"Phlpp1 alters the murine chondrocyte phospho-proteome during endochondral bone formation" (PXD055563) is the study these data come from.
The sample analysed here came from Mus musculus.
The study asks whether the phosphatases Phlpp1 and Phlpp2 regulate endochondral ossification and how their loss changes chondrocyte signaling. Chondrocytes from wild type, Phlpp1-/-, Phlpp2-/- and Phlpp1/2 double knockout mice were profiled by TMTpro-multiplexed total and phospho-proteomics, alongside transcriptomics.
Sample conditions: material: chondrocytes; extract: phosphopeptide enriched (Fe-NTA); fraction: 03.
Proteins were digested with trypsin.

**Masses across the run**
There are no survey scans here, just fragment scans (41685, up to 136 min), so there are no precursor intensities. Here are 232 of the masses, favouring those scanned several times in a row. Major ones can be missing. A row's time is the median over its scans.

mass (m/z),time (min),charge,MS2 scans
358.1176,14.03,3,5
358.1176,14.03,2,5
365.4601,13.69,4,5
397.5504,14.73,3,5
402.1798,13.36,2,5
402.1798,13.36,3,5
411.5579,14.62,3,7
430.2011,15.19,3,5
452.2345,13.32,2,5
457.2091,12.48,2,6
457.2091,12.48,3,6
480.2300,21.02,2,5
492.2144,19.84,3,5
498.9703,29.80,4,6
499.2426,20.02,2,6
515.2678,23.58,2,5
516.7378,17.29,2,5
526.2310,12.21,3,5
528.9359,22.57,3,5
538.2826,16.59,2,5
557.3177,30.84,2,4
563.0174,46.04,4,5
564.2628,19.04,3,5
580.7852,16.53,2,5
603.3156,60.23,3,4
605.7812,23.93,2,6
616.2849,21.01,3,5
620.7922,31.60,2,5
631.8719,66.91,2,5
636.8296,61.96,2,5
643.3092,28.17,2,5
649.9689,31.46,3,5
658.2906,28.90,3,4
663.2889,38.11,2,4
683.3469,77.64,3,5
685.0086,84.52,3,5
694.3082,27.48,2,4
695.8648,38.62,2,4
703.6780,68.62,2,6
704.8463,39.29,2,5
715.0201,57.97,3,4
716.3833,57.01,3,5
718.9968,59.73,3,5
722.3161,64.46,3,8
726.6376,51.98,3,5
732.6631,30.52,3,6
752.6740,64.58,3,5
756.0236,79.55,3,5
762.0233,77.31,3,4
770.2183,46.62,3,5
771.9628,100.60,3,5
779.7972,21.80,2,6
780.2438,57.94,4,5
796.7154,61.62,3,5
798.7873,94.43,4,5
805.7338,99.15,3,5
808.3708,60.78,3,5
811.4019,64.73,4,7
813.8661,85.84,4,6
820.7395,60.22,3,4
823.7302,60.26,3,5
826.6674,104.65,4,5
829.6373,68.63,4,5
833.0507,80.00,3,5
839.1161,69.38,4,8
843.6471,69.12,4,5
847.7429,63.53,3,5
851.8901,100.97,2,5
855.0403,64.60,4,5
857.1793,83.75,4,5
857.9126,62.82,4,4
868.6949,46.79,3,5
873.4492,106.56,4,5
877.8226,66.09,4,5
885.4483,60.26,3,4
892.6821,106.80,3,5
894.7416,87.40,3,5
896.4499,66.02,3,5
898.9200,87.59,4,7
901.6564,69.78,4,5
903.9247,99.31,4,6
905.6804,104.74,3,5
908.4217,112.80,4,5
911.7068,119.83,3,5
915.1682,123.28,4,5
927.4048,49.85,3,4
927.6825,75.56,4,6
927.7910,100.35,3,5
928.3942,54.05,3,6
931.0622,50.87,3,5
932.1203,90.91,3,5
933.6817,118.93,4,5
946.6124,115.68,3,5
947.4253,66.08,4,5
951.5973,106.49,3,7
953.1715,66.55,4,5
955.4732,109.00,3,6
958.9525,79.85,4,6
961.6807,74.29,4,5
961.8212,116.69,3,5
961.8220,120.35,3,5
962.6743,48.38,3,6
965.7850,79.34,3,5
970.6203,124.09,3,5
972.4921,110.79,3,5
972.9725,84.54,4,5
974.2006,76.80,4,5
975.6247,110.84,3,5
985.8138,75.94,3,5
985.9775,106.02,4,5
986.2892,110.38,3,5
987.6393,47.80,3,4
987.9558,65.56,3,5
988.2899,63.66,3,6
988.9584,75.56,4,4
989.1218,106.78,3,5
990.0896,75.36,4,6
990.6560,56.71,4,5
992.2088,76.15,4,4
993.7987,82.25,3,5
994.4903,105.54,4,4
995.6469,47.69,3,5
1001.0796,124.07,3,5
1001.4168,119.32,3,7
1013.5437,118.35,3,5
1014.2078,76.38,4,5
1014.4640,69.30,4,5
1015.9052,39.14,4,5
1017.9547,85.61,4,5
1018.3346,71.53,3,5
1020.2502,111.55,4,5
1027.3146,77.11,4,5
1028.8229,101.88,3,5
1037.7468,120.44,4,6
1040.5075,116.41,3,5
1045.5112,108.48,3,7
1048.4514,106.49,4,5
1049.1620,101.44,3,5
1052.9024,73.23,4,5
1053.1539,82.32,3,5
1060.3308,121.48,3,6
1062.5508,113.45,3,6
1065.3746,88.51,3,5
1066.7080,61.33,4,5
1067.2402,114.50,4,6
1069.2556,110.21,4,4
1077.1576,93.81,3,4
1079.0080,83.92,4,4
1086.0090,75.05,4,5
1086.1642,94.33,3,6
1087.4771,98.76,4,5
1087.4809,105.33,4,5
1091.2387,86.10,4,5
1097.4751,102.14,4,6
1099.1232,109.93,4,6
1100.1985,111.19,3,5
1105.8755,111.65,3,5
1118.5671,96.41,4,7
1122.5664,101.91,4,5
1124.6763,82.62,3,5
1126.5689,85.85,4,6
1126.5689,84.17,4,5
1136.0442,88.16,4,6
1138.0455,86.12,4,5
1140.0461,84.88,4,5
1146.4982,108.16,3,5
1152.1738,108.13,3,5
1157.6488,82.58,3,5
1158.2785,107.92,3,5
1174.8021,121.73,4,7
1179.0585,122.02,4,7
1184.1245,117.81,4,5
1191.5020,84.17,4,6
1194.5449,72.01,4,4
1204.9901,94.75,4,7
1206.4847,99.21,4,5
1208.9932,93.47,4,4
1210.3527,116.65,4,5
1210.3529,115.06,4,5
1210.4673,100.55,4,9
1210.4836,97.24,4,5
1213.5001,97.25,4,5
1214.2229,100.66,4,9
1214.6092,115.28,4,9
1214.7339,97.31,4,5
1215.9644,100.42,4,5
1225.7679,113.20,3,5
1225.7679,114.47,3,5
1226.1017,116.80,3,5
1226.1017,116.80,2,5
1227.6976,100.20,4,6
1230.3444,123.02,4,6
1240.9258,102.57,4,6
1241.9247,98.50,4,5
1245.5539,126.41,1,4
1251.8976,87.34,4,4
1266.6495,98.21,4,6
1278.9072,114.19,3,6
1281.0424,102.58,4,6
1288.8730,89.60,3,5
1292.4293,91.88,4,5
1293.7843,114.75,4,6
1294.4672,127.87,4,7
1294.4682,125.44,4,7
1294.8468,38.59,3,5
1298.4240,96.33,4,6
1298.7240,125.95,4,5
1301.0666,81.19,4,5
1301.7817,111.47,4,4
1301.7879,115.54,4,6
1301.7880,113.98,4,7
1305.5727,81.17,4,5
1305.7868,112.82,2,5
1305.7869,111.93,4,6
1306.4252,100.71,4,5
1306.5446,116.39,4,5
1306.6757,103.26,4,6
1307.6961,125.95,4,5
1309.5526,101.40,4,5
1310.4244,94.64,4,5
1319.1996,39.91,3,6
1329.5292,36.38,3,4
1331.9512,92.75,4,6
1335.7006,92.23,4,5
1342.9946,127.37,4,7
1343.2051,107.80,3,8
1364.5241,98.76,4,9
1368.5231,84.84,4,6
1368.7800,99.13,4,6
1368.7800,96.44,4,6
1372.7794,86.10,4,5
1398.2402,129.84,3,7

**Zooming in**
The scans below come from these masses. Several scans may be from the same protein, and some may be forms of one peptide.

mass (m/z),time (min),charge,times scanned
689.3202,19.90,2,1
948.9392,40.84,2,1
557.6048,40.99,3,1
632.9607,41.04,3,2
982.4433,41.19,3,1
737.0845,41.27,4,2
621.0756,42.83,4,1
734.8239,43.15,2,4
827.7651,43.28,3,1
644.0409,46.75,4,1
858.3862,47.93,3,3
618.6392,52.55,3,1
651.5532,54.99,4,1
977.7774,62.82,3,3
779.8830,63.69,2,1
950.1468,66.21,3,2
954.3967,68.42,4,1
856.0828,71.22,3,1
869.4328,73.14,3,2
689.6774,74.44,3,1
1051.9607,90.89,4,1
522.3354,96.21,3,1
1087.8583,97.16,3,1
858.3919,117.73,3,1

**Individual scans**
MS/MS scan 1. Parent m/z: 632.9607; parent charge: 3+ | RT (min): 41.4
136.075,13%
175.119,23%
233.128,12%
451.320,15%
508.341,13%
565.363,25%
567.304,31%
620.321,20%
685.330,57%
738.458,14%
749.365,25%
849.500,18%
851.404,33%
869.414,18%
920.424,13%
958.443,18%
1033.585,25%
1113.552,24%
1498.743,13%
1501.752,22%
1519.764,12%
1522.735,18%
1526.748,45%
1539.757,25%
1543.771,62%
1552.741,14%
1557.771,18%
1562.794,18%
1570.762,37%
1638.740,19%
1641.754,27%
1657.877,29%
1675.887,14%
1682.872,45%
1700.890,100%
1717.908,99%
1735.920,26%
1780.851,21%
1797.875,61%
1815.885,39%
Putative peptide: (+304.21)-AEDEGS(+79.97)TEEGGK(+304.21)
ID confidence: likely
Next best: (+304.21)-AEDEGST(+79.97)EEGGK(+304.21) (long shot)
Protein: Transcription elongation factor A protein-like 5 (Tceal5, Q8CCT4)
What each peak is (best match): y1 at 451.320 | y2 at 508.341 | y3 at 565.363 | b3 at 620.321 | b4 at 749.365

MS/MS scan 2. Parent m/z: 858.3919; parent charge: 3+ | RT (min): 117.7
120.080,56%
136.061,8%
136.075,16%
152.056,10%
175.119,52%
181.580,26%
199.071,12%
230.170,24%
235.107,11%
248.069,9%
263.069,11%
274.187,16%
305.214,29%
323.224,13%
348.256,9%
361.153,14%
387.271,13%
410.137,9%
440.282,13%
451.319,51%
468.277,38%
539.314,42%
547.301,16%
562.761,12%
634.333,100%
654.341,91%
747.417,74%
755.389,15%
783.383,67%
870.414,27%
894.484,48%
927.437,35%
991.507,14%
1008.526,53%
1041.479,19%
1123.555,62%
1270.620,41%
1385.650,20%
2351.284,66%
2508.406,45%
Putative peptide: (+304.21)-YADESGNM(+15.99)DFDNFISC(+57.02)LVR
ID confidence: near certain
Protein: Calpain small subunit 1 (Capns1, O88456)
What each peak is: Imm-F at 120.080 | Imm-Y at 136.075 | y1 at 175.119 | internal-SC(+57.02) at 248.069 | internal-M(+15.99)D at 263.069 | y2 at 274.187 | whole tag at 305.214 | internal-ISC(+57.02) at 361.153 | y3 at 387.271 | internal-M(+15.99)DF at 410.137 | a1 at 440.282 | b1 at 468.277 | b2 at 539.314 | y4 at 547.301 | y5 at 634.333 | b3 at 654.341 | y6 at 747.417 | a4 at 755.389 | b4 at 783.383 | b5 at 870.414 | y7 at 894.484 | b6 at 927.437 | y8-NH3 at 991.507 | y8 at 1008.526 | b7 at 1041.479 | y9 at 1123.555 | y10 at 1270.620 | y11 at 1385.650

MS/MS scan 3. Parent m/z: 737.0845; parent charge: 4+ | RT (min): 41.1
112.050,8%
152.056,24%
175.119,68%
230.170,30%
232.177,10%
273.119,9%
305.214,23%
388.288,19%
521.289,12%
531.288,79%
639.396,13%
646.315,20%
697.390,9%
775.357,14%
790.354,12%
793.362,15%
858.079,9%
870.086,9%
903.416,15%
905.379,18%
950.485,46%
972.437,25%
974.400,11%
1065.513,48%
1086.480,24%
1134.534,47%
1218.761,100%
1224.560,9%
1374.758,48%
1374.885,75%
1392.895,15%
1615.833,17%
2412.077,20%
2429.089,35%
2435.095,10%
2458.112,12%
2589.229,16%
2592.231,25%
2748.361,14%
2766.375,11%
Putative peptide: (+304.21)-TDRGTDDS(+79.97)PK(+304.21)NS(+79.97)QEDLQDR
ID confidence: near certain
Protein: Transcription elongation factor A protein-like 5 (Tceal5, Q8CCT4) (or a close relative)
What each peak is: y1 at 175.119 | y2-NH3 at 273.119 | whole tag at 305.214 | b2 at 521.289 | y4 at 531.288 | y5 at 646.315 | y6 at 775.357 | y7 at 903.416 | b6 at 950.485 | y8-H3PO4 at 972.437 | b7 at 1065.513 | y9-H3PO4 at 1086.480 | b8-H3PO4 at 1134.534 | y11-H3PO4 at 1615.833

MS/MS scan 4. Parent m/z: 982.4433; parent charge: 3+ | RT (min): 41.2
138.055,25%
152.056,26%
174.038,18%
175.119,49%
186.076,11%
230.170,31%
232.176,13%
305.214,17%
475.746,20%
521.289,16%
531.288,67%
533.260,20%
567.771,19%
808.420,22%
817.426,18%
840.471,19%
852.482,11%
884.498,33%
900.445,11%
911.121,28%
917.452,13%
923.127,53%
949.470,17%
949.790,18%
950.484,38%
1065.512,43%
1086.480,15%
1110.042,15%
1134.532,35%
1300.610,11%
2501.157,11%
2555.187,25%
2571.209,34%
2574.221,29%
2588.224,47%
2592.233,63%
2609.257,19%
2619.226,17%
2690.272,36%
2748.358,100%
Same neutral mass as scan 3, at another charge and at about the same time. The peaks in common include scan 3's b2, b6, b7, y1 and y4.
Putative peptide: (+304.21)-TDRGTDDS(+79.97)PK(+304.21)NS(+79.97)QEDLQDR
ID confidence: very likely
Protein: Transcription elongation factor A protein-like 5 (Tceal5, Q8CCT4) (or a close relative)
What each peak is: y1 at 175.119 | whole tag at 305.214 | b6²⁺ at 475.746 | b2 at 521.289 | y4 at 531.288 | b7²⁺ at 533.260 | b8-H3PO4²⁺ at 567.771 | y11-H3PO4²⁺ at 808.420 | p-H3PO4³⁺ at 949.790 | b6 at 950.484 | b7 at 1065.512 | y9-H3PO4 at 1086.480 | b8-H3PO4 at 1134.532

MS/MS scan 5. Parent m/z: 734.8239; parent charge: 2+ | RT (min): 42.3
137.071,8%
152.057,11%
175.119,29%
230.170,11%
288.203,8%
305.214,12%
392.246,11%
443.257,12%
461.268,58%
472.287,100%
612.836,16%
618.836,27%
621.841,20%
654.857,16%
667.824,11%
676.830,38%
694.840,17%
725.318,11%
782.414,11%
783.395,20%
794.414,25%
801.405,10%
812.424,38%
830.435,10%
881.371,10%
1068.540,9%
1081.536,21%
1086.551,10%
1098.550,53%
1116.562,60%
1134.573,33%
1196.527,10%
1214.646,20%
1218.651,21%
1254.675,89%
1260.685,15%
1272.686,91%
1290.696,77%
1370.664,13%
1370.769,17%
Putative peptide: (+304.21)-SS(+79.97)PSSS(+79.97)PSLR
ID confidence: toss-up
Next best: (+304.21)-SS(+79.97)PS(+79.97)SSPSLR (long shot); (+304.21)-SS(+79.97)PSS(+79.97)SPSLR (long shot)
Protein: Protein Aster-A (Gramd1a, Q8VEF1)
What each peak is (best match): y1 at 175.119 | y2 at 288.203 | whole tag at 305.214 | b1 at 392.246 | b2-H3PO4 at 461.268 | y4 at 472.287 | b4-H2O at 725.318 | y8-H3PO4 at 812.424

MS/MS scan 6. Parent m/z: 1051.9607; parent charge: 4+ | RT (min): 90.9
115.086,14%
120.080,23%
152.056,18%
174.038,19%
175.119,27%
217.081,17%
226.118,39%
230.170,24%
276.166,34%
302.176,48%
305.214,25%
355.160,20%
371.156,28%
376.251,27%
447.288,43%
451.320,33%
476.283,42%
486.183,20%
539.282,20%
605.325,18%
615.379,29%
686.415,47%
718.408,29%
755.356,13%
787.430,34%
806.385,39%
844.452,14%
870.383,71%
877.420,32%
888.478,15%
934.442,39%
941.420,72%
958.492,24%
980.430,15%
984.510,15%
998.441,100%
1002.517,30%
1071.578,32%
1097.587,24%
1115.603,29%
Putative peptide: (+304.21)-SM(+15.99)SEDAGPQESNPSADDFTSESTSDVLNTS(+79.97)LETVTR
ID confidence: very likely
Protein: Late secretory pathway protein AVL9 homolog (Avl9, Q80U56)
What each peak is: Imm-F at 120.080 | y1 at 175.119 | internal-SE at 217.081 | internal-PQ at 226.118 | y2 at 276.166 | whole tag at 305.214 | internal-PQE at 355.160 | internal-PSAD at 371.156 | y4 at 476.283 | internal-PSADD at 486.183 | b2 at 539.282 | y5 at 605.325 | y6 at 718.408 | b4 at 755.356 | y7-H3PO4 at 787.430 | b5-CH4SO at 806.385 | b5 at 870.383 | b6-CH4SO at 877.420 | y8-H3PO4 at 888.478 | b7-CH4SO at 934.442 | b6 at 941.420 | b7-H2O at 980.430 | b7 at 998.441 | y9-H3PO4 at 1002.517 | y10-H3PO4 at 1115.603

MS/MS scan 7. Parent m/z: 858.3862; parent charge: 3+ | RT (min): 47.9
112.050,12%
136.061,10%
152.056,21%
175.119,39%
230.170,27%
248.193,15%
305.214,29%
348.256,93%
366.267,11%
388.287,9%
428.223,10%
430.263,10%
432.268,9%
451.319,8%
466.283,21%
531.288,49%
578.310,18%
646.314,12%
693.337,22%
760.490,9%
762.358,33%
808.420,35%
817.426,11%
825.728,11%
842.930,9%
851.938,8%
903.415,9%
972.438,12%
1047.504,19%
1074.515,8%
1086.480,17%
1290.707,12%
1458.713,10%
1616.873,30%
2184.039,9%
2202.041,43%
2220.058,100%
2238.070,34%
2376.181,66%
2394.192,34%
Relative to scan 4, the neutral mass is about 372.17 Da lighter. The peaks in common include that scan's y1 and y4. Moved by the same mass: scan 4's b6 to 578.310 (b3 here), b7 to 693.337 (b4 here).
Putative peptide: (+304.21)-GTDDS(+79.97)PK(+304.21)NS(+79.97)QEDLQDR
ID confidence: near certain
Protein: Transcription elongation factor A protein-like 5 (Tceal5, Q8CCT4) (or a close relative)
What each peak is: y1 at 175.119 | whole tag at 305.214 | y4 at 531.288 | b3 at 578.310 | y5 at 646.314 | b4 at 693.337 | b5-H3PO4 at 762.358 | y11-H3PO4²⁺ at 808.420 | p-H3PO4³⁺ at 825.728 | y7 at 903.415 | y8-H3PO4 at 972.438 | y9-H3PO4 at 1086.480

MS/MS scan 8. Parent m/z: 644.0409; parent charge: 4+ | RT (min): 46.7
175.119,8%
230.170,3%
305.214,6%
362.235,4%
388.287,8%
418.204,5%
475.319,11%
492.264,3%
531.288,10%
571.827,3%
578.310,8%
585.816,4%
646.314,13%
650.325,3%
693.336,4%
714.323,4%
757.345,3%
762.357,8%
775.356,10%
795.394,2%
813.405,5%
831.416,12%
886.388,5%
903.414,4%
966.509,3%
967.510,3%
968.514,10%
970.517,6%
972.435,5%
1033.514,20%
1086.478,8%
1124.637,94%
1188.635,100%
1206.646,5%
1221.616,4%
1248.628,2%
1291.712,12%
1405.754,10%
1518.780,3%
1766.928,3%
Same neutral mass as scan 7, at another charge. Shared peaks include scan 7's b3, b4, y1, y4, y5 and y7.
Putative peptide: (+304.21)-GTDDS(+79.97)PK(+304.21)NS(+79.97)QEDLQDR
ID confidence: near certain
Protein: Transcription elongation factor A protein-like 5 (Tceal5, Q8CCT4) (or a close relative)
What each peak is: y1 at 175.119 | whole tag at 305.214 | b1 at 362.235 | y3 at 418.204 | y4 at 531.288 | b3 at 578.310 | y5 at 646.314 | b4 at 693.336 | y6-H2O at 757.345 | b5-H3PO4 at 762.357 | y6 at 775.356 | y7-NH3 at 886.388 | y7 at 903.414 | y8-H3PO4 at 972.435 | y9-H3PO4 at 1086.478 | b7-H3PO4 at 1291.712 | b8-H3PO4 at 1405.754 | y10-H3PO4 at 1518.780

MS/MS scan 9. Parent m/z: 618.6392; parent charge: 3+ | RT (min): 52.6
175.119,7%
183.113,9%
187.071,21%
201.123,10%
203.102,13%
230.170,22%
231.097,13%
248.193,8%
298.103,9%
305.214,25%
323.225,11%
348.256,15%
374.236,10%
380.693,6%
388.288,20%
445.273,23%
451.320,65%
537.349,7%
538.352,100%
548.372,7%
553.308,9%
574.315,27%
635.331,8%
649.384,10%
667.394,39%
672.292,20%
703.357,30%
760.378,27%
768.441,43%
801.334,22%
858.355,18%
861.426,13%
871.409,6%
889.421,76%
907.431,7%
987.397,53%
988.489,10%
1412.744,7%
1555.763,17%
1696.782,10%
Putative peptide: (+304.21)-S(+79.97)AEEGEVTESK(+304.21)
ID confidence: near certain
Protein: 182 kDa tankyrase-1-binding protein (Tnks1bp1, P58871)
What each peak is: internal-VT-H2O at 183.113 | internal-EG at 187.071 | internal-VT at 201.123 | internal-TE-CO at 203.102 | internal-TE at 231.097 | whole tag at 305.214 | b2-H3PO4 at 445.273 | y1 at 451.320 | y2 at 538.352 | b3-H3PO4 at 574.315 | y3-H2O at 649.384 | y3 at 667.394 | b3 at 672.292 | b4-H3PO4 at 703.357 | b5-H3PO4 at 760.378 | y4 at 768.441 | b4 at 801.334 | b5 at 858.355 | b6-H3PO4 at 889.421 | b6 at 987.397 | b7-H3PO4 at 988.489

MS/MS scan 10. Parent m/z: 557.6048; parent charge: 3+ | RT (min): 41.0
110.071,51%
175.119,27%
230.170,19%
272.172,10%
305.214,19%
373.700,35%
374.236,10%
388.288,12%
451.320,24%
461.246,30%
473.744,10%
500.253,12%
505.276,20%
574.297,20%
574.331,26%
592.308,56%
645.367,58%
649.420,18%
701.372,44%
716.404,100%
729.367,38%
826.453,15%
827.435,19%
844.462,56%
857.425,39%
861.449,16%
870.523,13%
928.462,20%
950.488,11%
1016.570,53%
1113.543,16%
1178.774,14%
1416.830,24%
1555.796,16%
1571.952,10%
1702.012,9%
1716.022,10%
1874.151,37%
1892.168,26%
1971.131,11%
Putative peptide: (+304.21)-S(+79.97)MSHQAAIASQR
ID confidence: likely
Next best: (+304.21)-SMS(+79.97)HQAAIASQR (long shot)
Protein: Vacuolar protein sorting-associated protein 26B (Vps26b, Q8C0E2)
What each peak is (best match): Imm-H at 110.071 | y1 at 175.119 | whole tag at 305.214 | y4 at 461.246 | b7-H3PO4²⁺ at 500.253 | b2-H3PO4 at 505.276 | y5 at 574.331 | b3-H3PO4 at 592.308 | y6 at 645.367 | y7 at 716.404 | b4-H3PO4 at 729.367 | y8-H2O at 826.453 | y8-NH3 at 827.435 | y8 at 844.462 | b5-H3PO4 at 857.425 | b6-H3PO4 at 928.462

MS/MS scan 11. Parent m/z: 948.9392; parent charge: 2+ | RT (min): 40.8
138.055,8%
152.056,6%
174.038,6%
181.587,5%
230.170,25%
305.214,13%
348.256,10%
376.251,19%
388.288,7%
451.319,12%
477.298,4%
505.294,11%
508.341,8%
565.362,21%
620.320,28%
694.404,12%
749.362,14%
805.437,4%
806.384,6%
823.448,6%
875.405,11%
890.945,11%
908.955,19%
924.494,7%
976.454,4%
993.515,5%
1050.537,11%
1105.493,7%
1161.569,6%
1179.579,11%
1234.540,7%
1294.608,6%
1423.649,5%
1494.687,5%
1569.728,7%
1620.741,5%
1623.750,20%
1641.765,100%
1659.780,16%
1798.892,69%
Putative peptide: (+304.21)-AEDEGS(+79.97)TEEGGK(+304.21)
ID confidence: very likely
Protein: Transcription elongation factor A protein-like 5 (Tceal5, Q8CCT4)
What each peak is: whole tag at 305.214 | a1 at 348.256 | b1 at 376.251 | y1 at 451.319 | a2 at 477.298 | b2 at 505.294 | y2 at 508.341 | y3 at 565.362 | b3 at 620.320 | y4 at 694.404 | b4 at 749.362 | y5-H2O at 805.437 | b5 at 806.384 | y5 at 823.448 | b6-H3PO4 at 875.405 | y6 at 924.494 | b7-H3PO4 at 976.454 | y7-H3PO4 at 993.515 | y8-H3PO4 at 1050.537 | b8-H3PO4 at 1105.493 | y9-H3PO4 at 1179.579 | b9-H3PO4 at 1234.540 | y10-H3PO4 at 1294.608 | y11-H3PO4 at 1423.649

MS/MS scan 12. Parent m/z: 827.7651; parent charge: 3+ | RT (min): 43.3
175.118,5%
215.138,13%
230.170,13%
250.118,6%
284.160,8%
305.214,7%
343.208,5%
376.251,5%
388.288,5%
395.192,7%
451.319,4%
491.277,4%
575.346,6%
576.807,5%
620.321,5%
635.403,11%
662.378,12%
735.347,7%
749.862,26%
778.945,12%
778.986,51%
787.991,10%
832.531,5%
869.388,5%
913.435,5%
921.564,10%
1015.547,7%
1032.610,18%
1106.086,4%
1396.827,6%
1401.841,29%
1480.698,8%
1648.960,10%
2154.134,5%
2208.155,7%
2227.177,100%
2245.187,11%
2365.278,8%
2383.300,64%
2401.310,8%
Putative peptide: (+304.21)-ADEDK(+304.21)S(+79.97)DAEGK(+304.21)PAR
ID confidence: very likely
Protein: Transcription elongation factor A protein-like 5 (Tceal5, Q8CCT4)
What each peak is: y1 at 175.118 | whole tag at 305.214 | y3 at 343.208 | b1 at 376.251 | b2 at 491.277 | b3 at 620.321 | b4 at 735.347 | y5 at 832.531 | y7 at 1032.610 | y10-H3PO4 at 1648.960

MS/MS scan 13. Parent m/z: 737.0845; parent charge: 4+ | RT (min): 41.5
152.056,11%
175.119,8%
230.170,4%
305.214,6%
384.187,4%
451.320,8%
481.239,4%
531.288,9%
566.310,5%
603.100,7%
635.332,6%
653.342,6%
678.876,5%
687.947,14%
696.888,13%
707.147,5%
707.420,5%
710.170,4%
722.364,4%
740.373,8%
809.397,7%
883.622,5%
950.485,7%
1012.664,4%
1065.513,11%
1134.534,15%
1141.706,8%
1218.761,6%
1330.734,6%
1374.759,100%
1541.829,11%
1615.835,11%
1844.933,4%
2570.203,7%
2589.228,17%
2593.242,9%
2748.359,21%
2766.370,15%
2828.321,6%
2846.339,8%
Same precursor as scan 3 and at about the same time. Recurring here: scan 3's b6, b7, y1 and y4.
Putative peptide: (+304.21)-TDRGTDDS(+79.97)PK(+304.21)NS(+79.97)QEDLQDR
ID confidence: very likely
Protein: Transcription elongation factor A protein-like 5 (Tceal5, Q8CCT4) (or a close relative)
What each peak is: y1 at 175.119 | whole tag at 305.214 | y4 at 531.288 | b6 at 950.485 | b7 at 1065.513 | b8-H3PO4 at 1134.534 | y11-H3PO4 at 1615.835

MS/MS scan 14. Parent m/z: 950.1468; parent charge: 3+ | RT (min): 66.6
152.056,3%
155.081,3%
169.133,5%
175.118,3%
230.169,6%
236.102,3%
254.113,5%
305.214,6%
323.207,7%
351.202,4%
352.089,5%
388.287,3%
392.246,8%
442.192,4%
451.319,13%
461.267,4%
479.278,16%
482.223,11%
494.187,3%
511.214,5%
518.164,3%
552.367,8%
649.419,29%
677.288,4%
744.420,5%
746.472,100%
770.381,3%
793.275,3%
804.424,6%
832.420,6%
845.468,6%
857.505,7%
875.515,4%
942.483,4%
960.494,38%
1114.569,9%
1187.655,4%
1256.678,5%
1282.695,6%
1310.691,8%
Putative peptide: (+304.21)-SSPPATDPGPVPSS(+79.97)PSQEPPTK(+304.21)
ID confidence: very likely
Next best: (+304.21)-SSPPATDPGPVPS(+79.97)SPSQEPPTK(+304.21) (long shot)
Protein: UBX domain-containing protein 1 (Ubxn1, Q922Y1)
What each peak is (best match): internal-PG at 155.081 | whole tag at 305.214 | internal-PGPV at 351.202 | internal-PSS(+79.97) at 352.089 | b1 at 392.246 | internal-PSQE at 442.192 | y1 at 451.319 | b2-H2O at 461.267 | b2 at 479.278 | internal-PPATD at 482.223 | y2 at 552.367 | y3 at 649.419 | b5 at 744.420 | y4 at 746.472 | b6 at 845.468 | y5-H2O at 857.505 | y5 at 875.515 | b7-H2O at 942.483 | b7 at 960.494 | b9 at 1114.569 | y8 at 1187.655 | y9-H3PO4 at 1256.678 | a11 at 1282.695 | b11 at 1310.691

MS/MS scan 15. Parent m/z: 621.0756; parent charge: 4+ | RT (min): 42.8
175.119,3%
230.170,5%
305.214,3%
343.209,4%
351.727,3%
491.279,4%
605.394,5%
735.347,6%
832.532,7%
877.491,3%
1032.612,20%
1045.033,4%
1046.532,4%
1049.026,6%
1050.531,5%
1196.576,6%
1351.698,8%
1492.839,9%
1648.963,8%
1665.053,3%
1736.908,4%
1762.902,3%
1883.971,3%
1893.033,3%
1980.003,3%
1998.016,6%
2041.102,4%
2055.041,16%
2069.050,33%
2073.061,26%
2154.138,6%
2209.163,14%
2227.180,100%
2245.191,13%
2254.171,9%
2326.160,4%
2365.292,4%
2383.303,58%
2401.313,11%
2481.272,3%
The same neutral mass as scan 12, in a different charge state and at about the same time. Recurring here: scan 12's b2, b4, y1, y3, y5 and y7.
Putative peptide: (+304.21)-ADEDK(+304.21)S(+79.97)DAEGK(+304.21)PAR
ID confidence: very likely
Protein: Transcription elongation factor A protein-like 5 (Tceal5, Q8CCT4)
What each peak is: y1 at 175.119 | whole tag at 305.214 | y3 at 343.209 | b2 at 491.279 | b4 at 735.347 | y5 at 832.532 | y7 at 1032.612 | b7-H3PO4 at 1351.698 | y10-H3PO4 at 1648.963 | y12-H3PO4 at 1893.033 | b11-H3PO4 at 2041.102 | p at 2481.272

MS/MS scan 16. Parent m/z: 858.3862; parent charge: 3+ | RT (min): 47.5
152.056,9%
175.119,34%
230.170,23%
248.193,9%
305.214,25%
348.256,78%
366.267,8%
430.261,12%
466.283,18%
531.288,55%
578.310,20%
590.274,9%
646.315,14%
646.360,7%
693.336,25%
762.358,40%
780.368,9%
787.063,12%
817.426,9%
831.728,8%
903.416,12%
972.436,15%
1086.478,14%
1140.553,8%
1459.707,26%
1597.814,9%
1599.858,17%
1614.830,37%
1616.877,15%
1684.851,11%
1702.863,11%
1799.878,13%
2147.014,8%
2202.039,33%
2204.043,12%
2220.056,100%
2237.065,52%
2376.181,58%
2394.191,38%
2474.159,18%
The same precursor as scan 7 and at about the same time. The peaks in common include scan 7's b3, b4, y1, y4, y5 and y7.
Putative peptide: (+304.21)-GTDDS(+79.97)PK(+304.21)NS(+79.97)QEDLQDR
ID confidence: near certain
Protein: Transcription elongation factor A protein-like 5 (Tceal5, Q8CCT4) (or a close relative)
What each peak is: y1 at 175.119 | whole tag at 305.214 | y4 at 531.288 | b3 at 578.310 | y5 at 646.315 | b7-H3PO4²⁺ at 646.360 | b4 at 693.336 | b5-H3PO4 at 762.358 | y7 at 903.416 | y8-H3PO4 at 972.436 | y9-H3PO4 at 1086.478

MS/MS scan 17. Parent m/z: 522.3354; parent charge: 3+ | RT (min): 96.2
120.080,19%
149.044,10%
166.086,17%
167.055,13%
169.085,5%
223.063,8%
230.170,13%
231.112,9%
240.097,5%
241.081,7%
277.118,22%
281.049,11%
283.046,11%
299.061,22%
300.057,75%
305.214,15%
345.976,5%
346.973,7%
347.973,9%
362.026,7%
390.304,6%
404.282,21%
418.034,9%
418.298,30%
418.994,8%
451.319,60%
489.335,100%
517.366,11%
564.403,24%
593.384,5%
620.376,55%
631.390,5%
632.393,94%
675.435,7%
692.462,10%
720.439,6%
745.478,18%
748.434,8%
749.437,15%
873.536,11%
Putative peptide: (+304.21)-VLDLQQIK(+304.21)
ID confidence: near certain
Protein: 26S proteasome non-ATPase regulatory subunit 13 (Psmd13, Q9WVJ2)
What each peak is: whole tag at 305.214 | b1 at 404.282 | y1 at 451.319 | b2 at 517.366 | y2 at 564.403 | b3 at 632.393 | y3-NH3 at 675.435 | y3 at 692.462 | b4 at 745.478 | b5 at 873.536

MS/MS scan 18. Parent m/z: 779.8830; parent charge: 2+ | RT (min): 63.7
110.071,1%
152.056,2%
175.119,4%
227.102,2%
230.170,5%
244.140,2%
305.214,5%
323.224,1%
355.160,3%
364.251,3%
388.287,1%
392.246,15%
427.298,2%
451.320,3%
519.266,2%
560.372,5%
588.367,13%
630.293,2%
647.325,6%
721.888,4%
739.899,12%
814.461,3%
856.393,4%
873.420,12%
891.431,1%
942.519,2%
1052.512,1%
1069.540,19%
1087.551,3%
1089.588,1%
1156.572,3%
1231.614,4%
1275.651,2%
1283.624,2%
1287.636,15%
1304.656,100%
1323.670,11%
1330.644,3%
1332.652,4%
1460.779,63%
Putative peptide: (+304.21)-SPVPEQFQS(+79.97)R
ID confidence: near certain
Protein: SH3 domain-binding protein 4 (Sh3bp4, Q921I6)
What each peak is: y1 at 175.119 | y2-H3PO4 at 244.140 | whole tag at 305.214 | internal-PEQ at 355.160 | a1 at 364.251 | b1 at 392.246 | y4-H3PO4 at 519.266 | a3 at 560.372 | b3 at 588.367 | y5-H3PO4 at 647.325 | b5 at 814.461 | y7-H3PO4 at 873.420 | b6 at 942.519 | y9-H3PO4 at 1069.540 | b7 at 1089.588

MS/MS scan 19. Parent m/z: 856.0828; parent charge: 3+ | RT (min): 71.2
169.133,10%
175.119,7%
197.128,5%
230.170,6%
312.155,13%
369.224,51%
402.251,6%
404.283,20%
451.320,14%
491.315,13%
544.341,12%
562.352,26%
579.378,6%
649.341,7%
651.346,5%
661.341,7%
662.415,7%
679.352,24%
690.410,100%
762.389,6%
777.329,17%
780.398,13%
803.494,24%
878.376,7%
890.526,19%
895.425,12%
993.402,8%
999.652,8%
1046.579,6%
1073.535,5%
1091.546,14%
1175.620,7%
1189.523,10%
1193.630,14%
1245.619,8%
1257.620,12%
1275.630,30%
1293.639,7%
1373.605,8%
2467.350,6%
Putative peptide: (+304.21)-VSAQISSSEPSPVDTPGSS(+79.97)PPR
ID confidence: very likely
Next best: (+304.21)-VSAQISSSEPSPVDTPGS(+79.97)SPPR (long shot)
Protein: Neural precursor cell expressed, developmentally down-regulated gene 4-like (Nedd4l, A0A571BG49)
What each peak is (best match): internal-PV-CO at 169.133 | y1 at 175.119 | internal-PV at 197.128 | internal-PVD at 312.155 | y3 at 369.224 | b1 at 404.283 | b2 at 491.315 | b3-H2O at 544.341 | b3 at 562.352 | a4 at 662.415 | y7-H3PO4 at 679.352 | b4 at 690.410 | y7 at 777.329 | y8-H3PO4 at 780.398 | b5 at 803.494 | y8 at 878.376 | b6 at 890.526 | y9-H3PO4 at 895.425 | y9 at 993.402 | b8-H2O at 1046.579 | y11-H3PO4 at 1091.546 | b9-H2O at 1175.620 | y11 at 1189.523 | b9 at 1193.630 | y13-H3PO4 at 1275.630 | y13 at 1373.605

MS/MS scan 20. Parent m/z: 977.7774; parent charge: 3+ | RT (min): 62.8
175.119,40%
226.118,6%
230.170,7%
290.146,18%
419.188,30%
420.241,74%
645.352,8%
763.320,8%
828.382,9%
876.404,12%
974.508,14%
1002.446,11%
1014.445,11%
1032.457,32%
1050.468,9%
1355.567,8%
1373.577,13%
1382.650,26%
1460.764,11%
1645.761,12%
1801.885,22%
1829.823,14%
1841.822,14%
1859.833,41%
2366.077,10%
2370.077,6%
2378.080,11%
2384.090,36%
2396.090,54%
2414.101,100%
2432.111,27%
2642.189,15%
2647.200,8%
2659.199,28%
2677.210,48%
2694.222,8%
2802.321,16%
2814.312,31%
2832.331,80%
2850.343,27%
Putative peptide: (+304.21)-DPQTLDSSVGRPEDSS(+79.97)LTQDEDR
ID confidence: toss-up
Next best: (+304.21)-DPQTLDSSVGRPEDS(+79.97)SLTQDEDR (long shot)
Protein: Macrophage colony-stimulating factor 1 (Csf1, P07141)
What each peak is (best match): y1 at 175.119 | internal-PQ at 226.118 | y2 at 290.146 | y3 at 419.188 | b1 at 420.241 | b3 at 645.352 | y6 at 763.320 | y7 at 876.404 | b6 at 974.508 | y9-H3PO4 at 1032.457 | y12-H3PO4 at 1373.577 | b11 at 1460.764 | b14 at 1801.885 | y17-H3PO4 at 1859.833 | y22-H3PO4 at 2414.101 | b21 at 2642.189

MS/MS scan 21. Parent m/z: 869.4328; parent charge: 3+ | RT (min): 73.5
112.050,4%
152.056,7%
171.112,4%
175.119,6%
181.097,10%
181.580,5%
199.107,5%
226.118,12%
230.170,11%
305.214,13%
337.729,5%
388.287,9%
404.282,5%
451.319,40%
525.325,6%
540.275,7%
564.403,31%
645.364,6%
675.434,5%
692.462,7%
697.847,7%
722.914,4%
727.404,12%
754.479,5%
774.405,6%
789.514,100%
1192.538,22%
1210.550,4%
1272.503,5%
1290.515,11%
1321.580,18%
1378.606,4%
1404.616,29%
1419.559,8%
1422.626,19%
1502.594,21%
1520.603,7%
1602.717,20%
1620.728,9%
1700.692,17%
Putative peptide: (+304.21)-RDS(+79.97)ESESDETPTVPQLK(+304.21)
ID confidence: toss-up
Next best: (+304.21)-RDSES(+79.97)ESDETPTVPQLK(+304.21) (long shot); (+304.21)-RDSESES(+79.97)DETPTVPQLK(+304.21) (long shot)
Protein: H/ACA ribonucleoprotein complex subunit DKC1 (Dkc1, Q9ESX5)
What each peak is (best match): internal-TP-CO at 171.112 | internal-TP-H2O at 181.097 | internal-TP at 199.107 | internal-PQ at 226.118 | whole tag at 305.214 | y1 at 451.319 | y2 at 564.403 | b3-H3PO4 at 645.364 | y3-NH3 at 675.434 | y3 at 692.462 | b4-H3PO4 at 774.405 | y4 at 789.514 | b8-H3PO4 at 1192.538 | b8-H2O at 1272.503 | b8 at 1290.515 | b9-H3PO4 at 1321.580 | b9 at 1419.559 | b10-H3PO4 at 1422.626 | b10-H2O at 1502.594 | b10 at 1520.603 | b12-H3PO4 at 1620.728 | b12-H2O at 1700.692

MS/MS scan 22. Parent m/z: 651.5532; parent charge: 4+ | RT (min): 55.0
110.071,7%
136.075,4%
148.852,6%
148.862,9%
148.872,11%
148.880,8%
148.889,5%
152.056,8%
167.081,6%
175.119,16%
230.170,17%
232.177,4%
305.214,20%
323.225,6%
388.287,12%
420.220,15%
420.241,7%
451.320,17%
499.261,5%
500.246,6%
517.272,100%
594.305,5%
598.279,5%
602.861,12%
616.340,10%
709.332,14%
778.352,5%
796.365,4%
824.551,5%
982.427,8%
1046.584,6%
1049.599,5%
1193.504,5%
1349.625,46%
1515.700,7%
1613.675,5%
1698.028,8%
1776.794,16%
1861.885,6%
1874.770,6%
Putative peptide: (+304.21)-DSSDSADGRAT(+79.97)PSENLVPSSAR
ID confidence: likely
Next best: (+304.21)-DSSDSADGRATPS(+79.97)ENLVPSSAR (long shot)
Protein: Cleavage and polyadenylation specificity factor subunit 7 (Cpsf7, Q8BTV2)
What each peak is (best match): y1 at 175.119 | whole tag at 305.214 | y4 at 420.220 | b1 at 420.241 | y5-H2O at 499.261 | y5-NH3 at 500.246 | y5 at 517.272 | b3 at 594.305 | b9²⁺ at 598.279 | y6 at 616.340 | b4 at 709.332 | b5-H2O at 778.352 | b5 at 796.365 | b7 at 982.427 | b11-H3PO4 at 1349.625 | b13-H2O at 1613.675 | b15-H3PO4 at 1776.794 | b15 at 1874.770

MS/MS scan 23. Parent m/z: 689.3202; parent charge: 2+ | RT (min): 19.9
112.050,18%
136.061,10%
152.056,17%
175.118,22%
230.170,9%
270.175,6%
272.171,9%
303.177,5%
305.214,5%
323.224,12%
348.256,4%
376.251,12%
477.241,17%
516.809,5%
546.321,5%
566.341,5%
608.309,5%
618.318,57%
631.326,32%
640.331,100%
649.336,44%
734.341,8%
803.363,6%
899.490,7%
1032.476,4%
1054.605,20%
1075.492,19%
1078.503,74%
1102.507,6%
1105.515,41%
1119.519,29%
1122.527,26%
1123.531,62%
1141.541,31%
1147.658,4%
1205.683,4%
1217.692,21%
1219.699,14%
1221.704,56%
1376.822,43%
Putative peptide: (+304.21)-ATS(+79.97)QESSQR
ID confidence: very likely
Next best: (+304.21)-AT(+79.97)SQESSQR (long shot)
Protein: Fanconi anemia group D2 protein homolog (Fancd2, Q80V62)
What each peak is (best match): y1 at 175.118 | y2 at 303.177 | whole tag at 305.214 | a1 at 348.256 | b1 at 376.251 | y4 at 477.241 | b3-H3PO4 at 546.321 | p-H3PO4²⁺ at 640.331 | y6 at 734.341 | y7-H3PO4 at 803.363

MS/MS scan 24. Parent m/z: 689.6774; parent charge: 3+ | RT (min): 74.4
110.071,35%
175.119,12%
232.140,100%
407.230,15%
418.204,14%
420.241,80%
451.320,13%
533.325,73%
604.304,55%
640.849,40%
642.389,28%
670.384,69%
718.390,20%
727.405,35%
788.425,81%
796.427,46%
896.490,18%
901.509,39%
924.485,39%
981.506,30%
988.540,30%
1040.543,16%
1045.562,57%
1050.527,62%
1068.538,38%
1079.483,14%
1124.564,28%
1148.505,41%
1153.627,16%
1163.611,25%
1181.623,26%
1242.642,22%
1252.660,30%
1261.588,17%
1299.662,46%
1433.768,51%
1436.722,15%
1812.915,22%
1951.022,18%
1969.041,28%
Putative peptide: (+304.21)-DLHGS(+79.97)QGSLALSVADGR
ID confidence: near certain
Protein: Isoform 2 of Erbin (Erbin, Q80TH2-2)
What each peak is: Imm-H at 110.071 | y1 at 175.119 | y2 at 232.140 | y4 at 418.204 | b1 at 420.241 | b2 at 533.325 | y6 at 604.304 | a3 at 642.389 | b3 at 670.384 | b4 at 727.405 | y8 at 788.425 | b5-H3PO4 at 796.427 | y9 at 901.509 | b6-H3PO4 at 924.485 | b7-H3PO4 at 981.506 | y10 at 988.540 | y11 at 1045.562 | b8-H3PO4 at 1068.538 | b7 at 1079.483 | b8-H2O at 1148.505 | b9-H3PO4 at 1181.623 | y13-H3PO4 at 1242.642 | b10-H3PO4 at 1252.660 | b9-H2O at 1261.588 | y14-H3PO4 at 1299.662 | y15-H3PO4 at 1436.722

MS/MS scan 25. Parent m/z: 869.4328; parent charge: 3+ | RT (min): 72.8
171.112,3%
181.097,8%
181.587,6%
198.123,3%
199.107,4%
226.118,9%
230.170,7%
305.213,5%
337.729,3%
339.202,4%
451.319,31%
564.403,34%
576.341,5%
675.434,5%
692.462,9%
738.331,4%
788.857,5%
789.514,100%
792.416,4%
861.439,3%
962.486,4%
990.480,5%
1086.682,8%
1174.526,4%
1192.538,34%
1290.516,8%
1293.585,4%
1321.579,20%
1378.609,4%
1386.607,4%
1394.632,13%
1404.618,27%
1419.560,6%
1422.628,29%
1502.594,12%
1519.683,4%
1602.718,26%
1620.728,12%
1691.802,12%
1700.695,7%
Putative peptide: (+304.21)-RDSES(+79.97)ESDETPTVPQLK(+304.21)
ID confidence: likely
Next best: (+304.21)-RDSESES(+79.97)DETPTVPQLK(+304.21) (long shot)
Protein: H/ACA ribonucleoprotein complex subunit DKC1 (Dkc1, Q9ESX5)
What each peak is (best match): internal-TP-CO at 171.112 | internal-TP-H2O at 181.097 | internal-PQ-CO at 198.123 | internal-TP at 199.107 | internal-PQ at 226.118 | whole tag at 305.213 | internal-PQL at 339.202 | y1 at 451.319 | y2 at 564.403 | b2 at 576.341 | y3-NH3 at 675.434 | y3 at 692.462 | y4 at 789.514 | b4 at 792.416 | b5-H3PO4 at 861.439 | b6-H3PO4 at 990.480 | y7 at 1086.682 | b8-H3PO4 at 1192.538 | b8 at 1290.516 | b9-H3PO4 at 1321.579 | b9 at 1419.560 | b10-H3PO4 at 1422.628 | b10-H2O at 1502.594 | b11-H3PO4 at 1519.683 | b12-H3PO4 at 1620.728 | b12-H2O at 1700.695

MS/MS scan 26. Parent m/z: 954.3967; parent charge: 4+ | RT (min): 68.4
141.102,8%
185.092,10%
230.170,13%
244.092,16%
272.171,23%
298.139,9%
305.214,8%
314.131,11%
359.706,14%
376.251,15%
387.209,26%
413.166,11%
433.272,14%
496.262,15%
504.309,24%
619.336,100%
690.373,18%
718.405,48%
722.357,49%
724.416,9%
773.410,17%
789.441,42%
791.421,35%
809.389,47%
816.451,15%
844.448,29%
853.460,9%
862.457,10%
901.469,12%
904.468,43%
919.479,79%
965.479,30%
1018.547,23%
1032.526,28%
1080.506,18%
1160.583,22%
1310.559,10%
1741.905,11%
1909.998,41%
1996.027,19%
Putative peptide: (+304.21)-AGAVDWTDQLGLRNLEVS(+79.97)SC(+57.02)VS(+79.97)S(+79.97)EGPS(+79.97)EAR
ID confidence: long shot
Next best: (+304.21)-AGAVDWTDQLGLRNLEVS(+79.97)S(+79.97)C(+57.02)VSS(+79.97)EGPS(+79.97)EAR (long shot); (+304.21)-AGAVDWTDQLGLRNLEVSS(+79.97)C(+57.02)VS(+79.97)S(+79.97)EGPS(+79.97)EAR (long shot); (+304.21)-AGAVDWTDQLGLRNLEVS(+79.97)S(+79.97)C(+57.02)VS(+79.97)SEGPS(+79.97)EAR (long shot)
Protein: 182 kDa tankyrase-1-binding protein (Tnks1bp1, P58871), if the peptide is right
What each peak is (best match): whole tag at 305.214 | b1 at 376.251 | y7²⁺ at 413.166 | b2 at 433.272 | b3 at 504.309 | b5 at 718.405 | b13²⁺ at 844.448 | b14²⁺ at 901.469 | b6 at 904.468

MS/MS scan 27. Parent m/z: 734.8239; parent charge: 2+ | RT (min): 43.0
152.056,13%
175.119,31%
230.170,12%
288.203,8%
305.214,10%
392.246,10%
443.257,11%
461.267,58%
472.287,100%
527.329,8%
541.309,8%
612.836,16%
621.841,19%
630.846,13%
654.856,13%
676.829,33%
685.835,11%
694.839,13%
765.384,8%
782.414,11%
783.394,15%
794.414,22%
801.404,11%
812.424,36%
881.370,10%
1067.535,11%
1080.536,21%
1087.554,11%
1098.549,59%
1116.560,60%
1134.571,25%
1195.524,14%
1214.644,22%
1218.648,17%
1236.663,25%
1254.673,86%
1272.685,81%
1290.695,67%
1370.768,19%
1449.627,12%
Putative peptide: (+304.21)-SS(+79.97)PSSS(+79.97)PSLR
ID confidence: very likely
Protein: Protein Aster-A (Gramd1a, Q8VEF1)
What each peak is: y1 at 175.119 | y2 at 288.203 | whole tag at 305.214 | b1 at 392.246 | b2-H3PO4 at 461.267 | y4 at 472.287 | y5-H3PO4 at 541.309 | p-H3PO4²⁺ at 685.835 | y8-H3PO4 at 812.424

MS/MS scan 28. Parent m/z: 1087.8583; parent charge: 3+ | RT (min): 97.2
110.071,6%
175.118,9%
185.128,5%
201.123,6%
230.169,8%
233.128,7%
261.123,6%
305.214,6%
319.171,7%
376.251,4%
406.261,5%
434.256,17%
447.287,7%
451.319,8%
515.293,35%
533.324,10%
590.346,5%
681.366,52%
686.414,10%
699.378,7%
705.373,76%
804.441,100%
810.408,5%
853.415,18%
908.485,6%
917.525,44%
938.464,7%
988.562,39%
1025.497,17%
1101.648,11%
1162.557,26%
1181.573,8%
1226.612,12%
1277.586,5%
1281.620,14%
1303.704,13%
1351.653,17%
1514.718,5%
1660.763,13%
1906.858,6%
Putative peptide: (+304.21)-EVGDVIALSDISPSGAADHSQEPS(+79.97)PVGSR
ID confidence: near certain
Protein: Protein Aster-A (Gramd1a, Q8VEF1)
What each peak is: Imm-H at 110.071 | y1 at 175.118 | internal-IA at 185.128 | internal-LS at 201.123 | whole tag at 305.214 | y3 at 319.171 | a1 at 406.261 | b1 at 434.256 | y5 at 515.293 | b2 at 533.324 | b3 at 590.346 | y7-H3PO4 at 681.366 | b4 at 705.373 | b5 at 804.441 | y8-H3PO4 at 810.408 | b6 at 917.525 | y9-H3PO4 at 938.464 | b7 at 988.562 | y10-H3PO4 at 1025.497 | b8 at 1101.648 | y11-H3PO4 at 1162.557 | y12-H3PO4 at 1277.586 | b10 at 1303.704 | y17-H3PO4 at 1660.763

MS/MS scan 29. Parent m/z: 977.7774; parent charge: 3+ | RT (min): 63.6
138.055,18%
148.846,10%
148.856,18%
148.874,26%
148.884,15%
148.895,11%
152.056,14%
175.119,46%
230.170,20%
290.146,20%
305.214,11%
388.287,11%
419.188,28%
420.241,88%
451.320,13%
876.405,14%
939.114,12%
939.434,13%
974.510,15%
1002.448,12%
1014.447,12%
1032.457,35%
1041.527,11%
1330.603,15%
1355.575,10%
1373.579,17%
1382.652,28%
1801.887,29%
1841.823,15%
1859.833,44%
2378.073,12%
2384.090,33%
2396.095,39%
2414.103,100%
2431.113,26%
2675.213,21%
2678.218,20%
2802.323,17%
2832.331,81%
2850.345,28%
Putative peptide: (+304.21)-DPQTLDSSVGRPEDSS(+79.97)LTQDEDR
ID confidence: likely
Next best: (+304.21)-DPQTLDSSVGRPEDS(+79.97)SLTQDEDR (long shot)
Protein: Macrophage colony-stimulating factor 1 (Csf1, P07141)
What each peak is (best match): y1 at 175.119 | y2 at 290.146 | whole tag at 305.214 | y3 at 419.188 | b1 at 420.241 | y7 at 876.405 | b6 at 974.510 | y9-H3PO4 at 1032.457 | y12-H3PO4 at 1373.579 | b14 at 1801.887 | y17-H3PO4 at 1859.833 | y22-H3PO4 at 2414.103

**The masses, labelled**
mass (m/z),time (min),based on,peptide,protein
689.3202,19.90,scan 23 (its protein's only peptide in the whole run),(+304.21)-ATS(+79.97)QESSQR (site uncertain),Fancd2 (rests on one peptide)
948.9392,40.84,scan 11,(+304.21)-AEDEGS(+79.97)TEEGGK(+304.21),Tceal5
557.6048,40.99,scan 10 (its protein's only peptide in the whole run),(+304.21)-S(+79.97)MSHQAAIASQR (site uncertain),Vps26b (rests on one peptide)
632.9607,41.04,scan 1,(+304.21)-AEDEGS(+79.97)TEEGGK(+304.21) (site uncertain),Tceal5
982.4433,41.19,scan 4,(+304.21)-TDRGTDDS(+79.97)PK(+304.21)NS(+79.97)QEDLQDR,Tceal5 (or a close relative)
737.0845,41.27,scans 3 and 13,(+304.21)-TDRGTDDS(+79.97)PK(+304.21)NS(+79.97)QEDLQDR,Tceal5 (or a close relative)
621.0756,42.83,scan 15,(+304.21)-ADEDK(+304.21)S(+79.97)DAEGK(+304.21)PAR,Tceal5
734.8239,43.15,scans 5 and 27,(+304.21)-SS(+79.97)PSSS(+79.97)PSLR,Gramd1a
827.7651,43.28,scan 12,(+304.21)-ADEDK(+304.21)S(+79.97)DAEGK(+304.21)PAR,Tceal5
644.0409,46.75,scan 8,(+304.21)-GTDDS(+79.97)PK(+304.21)NS(+79.97)QEDLQDR,Tceal5 (or a close relative)
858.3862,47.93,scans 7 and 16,(+304.21)-GTDDS(+79.97)PK(+304.21)NS(+79.97)QEDLQDR,Tceal5 (or a close relative)
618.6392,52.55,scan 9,(+304.21)-S(+79.97)AEEGEVTESK(+304.21),Tnks1bp1
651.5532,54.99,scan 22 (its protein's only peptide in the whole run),(+304.21)-DSSDSADGRAT(+79.97)PSENLVPSSAR (site uncertain),Cpsf7 (rests on one peptide)
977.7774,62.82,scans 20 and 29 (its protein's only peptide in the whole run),(+304.21)-DPQTLDSSVGRPEDSS(+79.97)LTQDEDR (site uncertain),Csf1 (rests on one peptide)
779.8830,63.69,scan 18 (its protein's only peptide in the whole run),(+304.21)-SPVPEQFQS(+79.97)R,Sh3bp4 (rests on one peptide)
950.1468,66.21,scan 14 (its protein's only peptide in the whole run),(+304.21)-SSPPATDPGPVPSS(+79.97)PSQEPPTK(+304.21) (site uncertain),Ubxn1 (rests on one peptide)
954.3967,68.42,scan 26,(+304.21)-AGAVDWTDQLGLRNLEVS(+79.97)SC(+57.02)VS(+79.97)S(+79.97)EGPS(+79.97)EAR (only a guess),"Tnks1bp1, if the peptide is right"
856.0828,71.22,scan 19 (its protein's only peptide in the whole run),(+304.21)-VSAQISSSEPSPVDTPGSS(+79.97)PPR (site uncertain),Nedd4l (rests on one peptide)
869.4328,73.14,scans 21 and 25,(+304.21)-RDSES(+79.97)ESDETPTVPQLK(+304.21) (site uncertain),Dkc1
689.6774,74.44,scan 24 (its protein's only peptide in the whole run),(+304.21)-DLHGS(+79.97)QGSLALSVADGR,Erbin (rests on one peptide)
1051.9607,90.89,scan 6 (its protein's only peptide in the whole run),(+304.21)-SM(+15.99)SEDAGPQESNPSADDFTSESTSDVLNTS(+79.97)LETVTR,Avl9 (rests on one peptide)
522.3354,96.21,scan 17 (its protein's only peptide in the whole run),(+304.21)-VLDLQQIK(+304.21),Psmd13 (rests on one peptide)
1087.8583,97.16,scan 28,(+304.21)-EVGDVIALSDISPSGAADHSQEPS(+79.97)PVGSR,Gramd1a
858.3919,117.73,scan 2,(+304.21)-YADESGNM(+15.99)DFDNFISC(+57.02)LVR,Capns1

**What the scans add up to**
- Scans 1, 3, 4, 7, 8, 11, 12, 13, 15 and 16: 4 peptides of Transcription elongation factor A protein-like 5 (Tceal5, Q8CCT4). These scans cover residues 18-43 and 113-131 of its 200 residues. 2 of the peptides could also come from a close relative.
- Scans 5, 27 and 28: 2 peptides of Protein Aster-A (Gramd1a, Q8VEF1). These scans cover residues 11-20 and 246-274 of its 722 residues.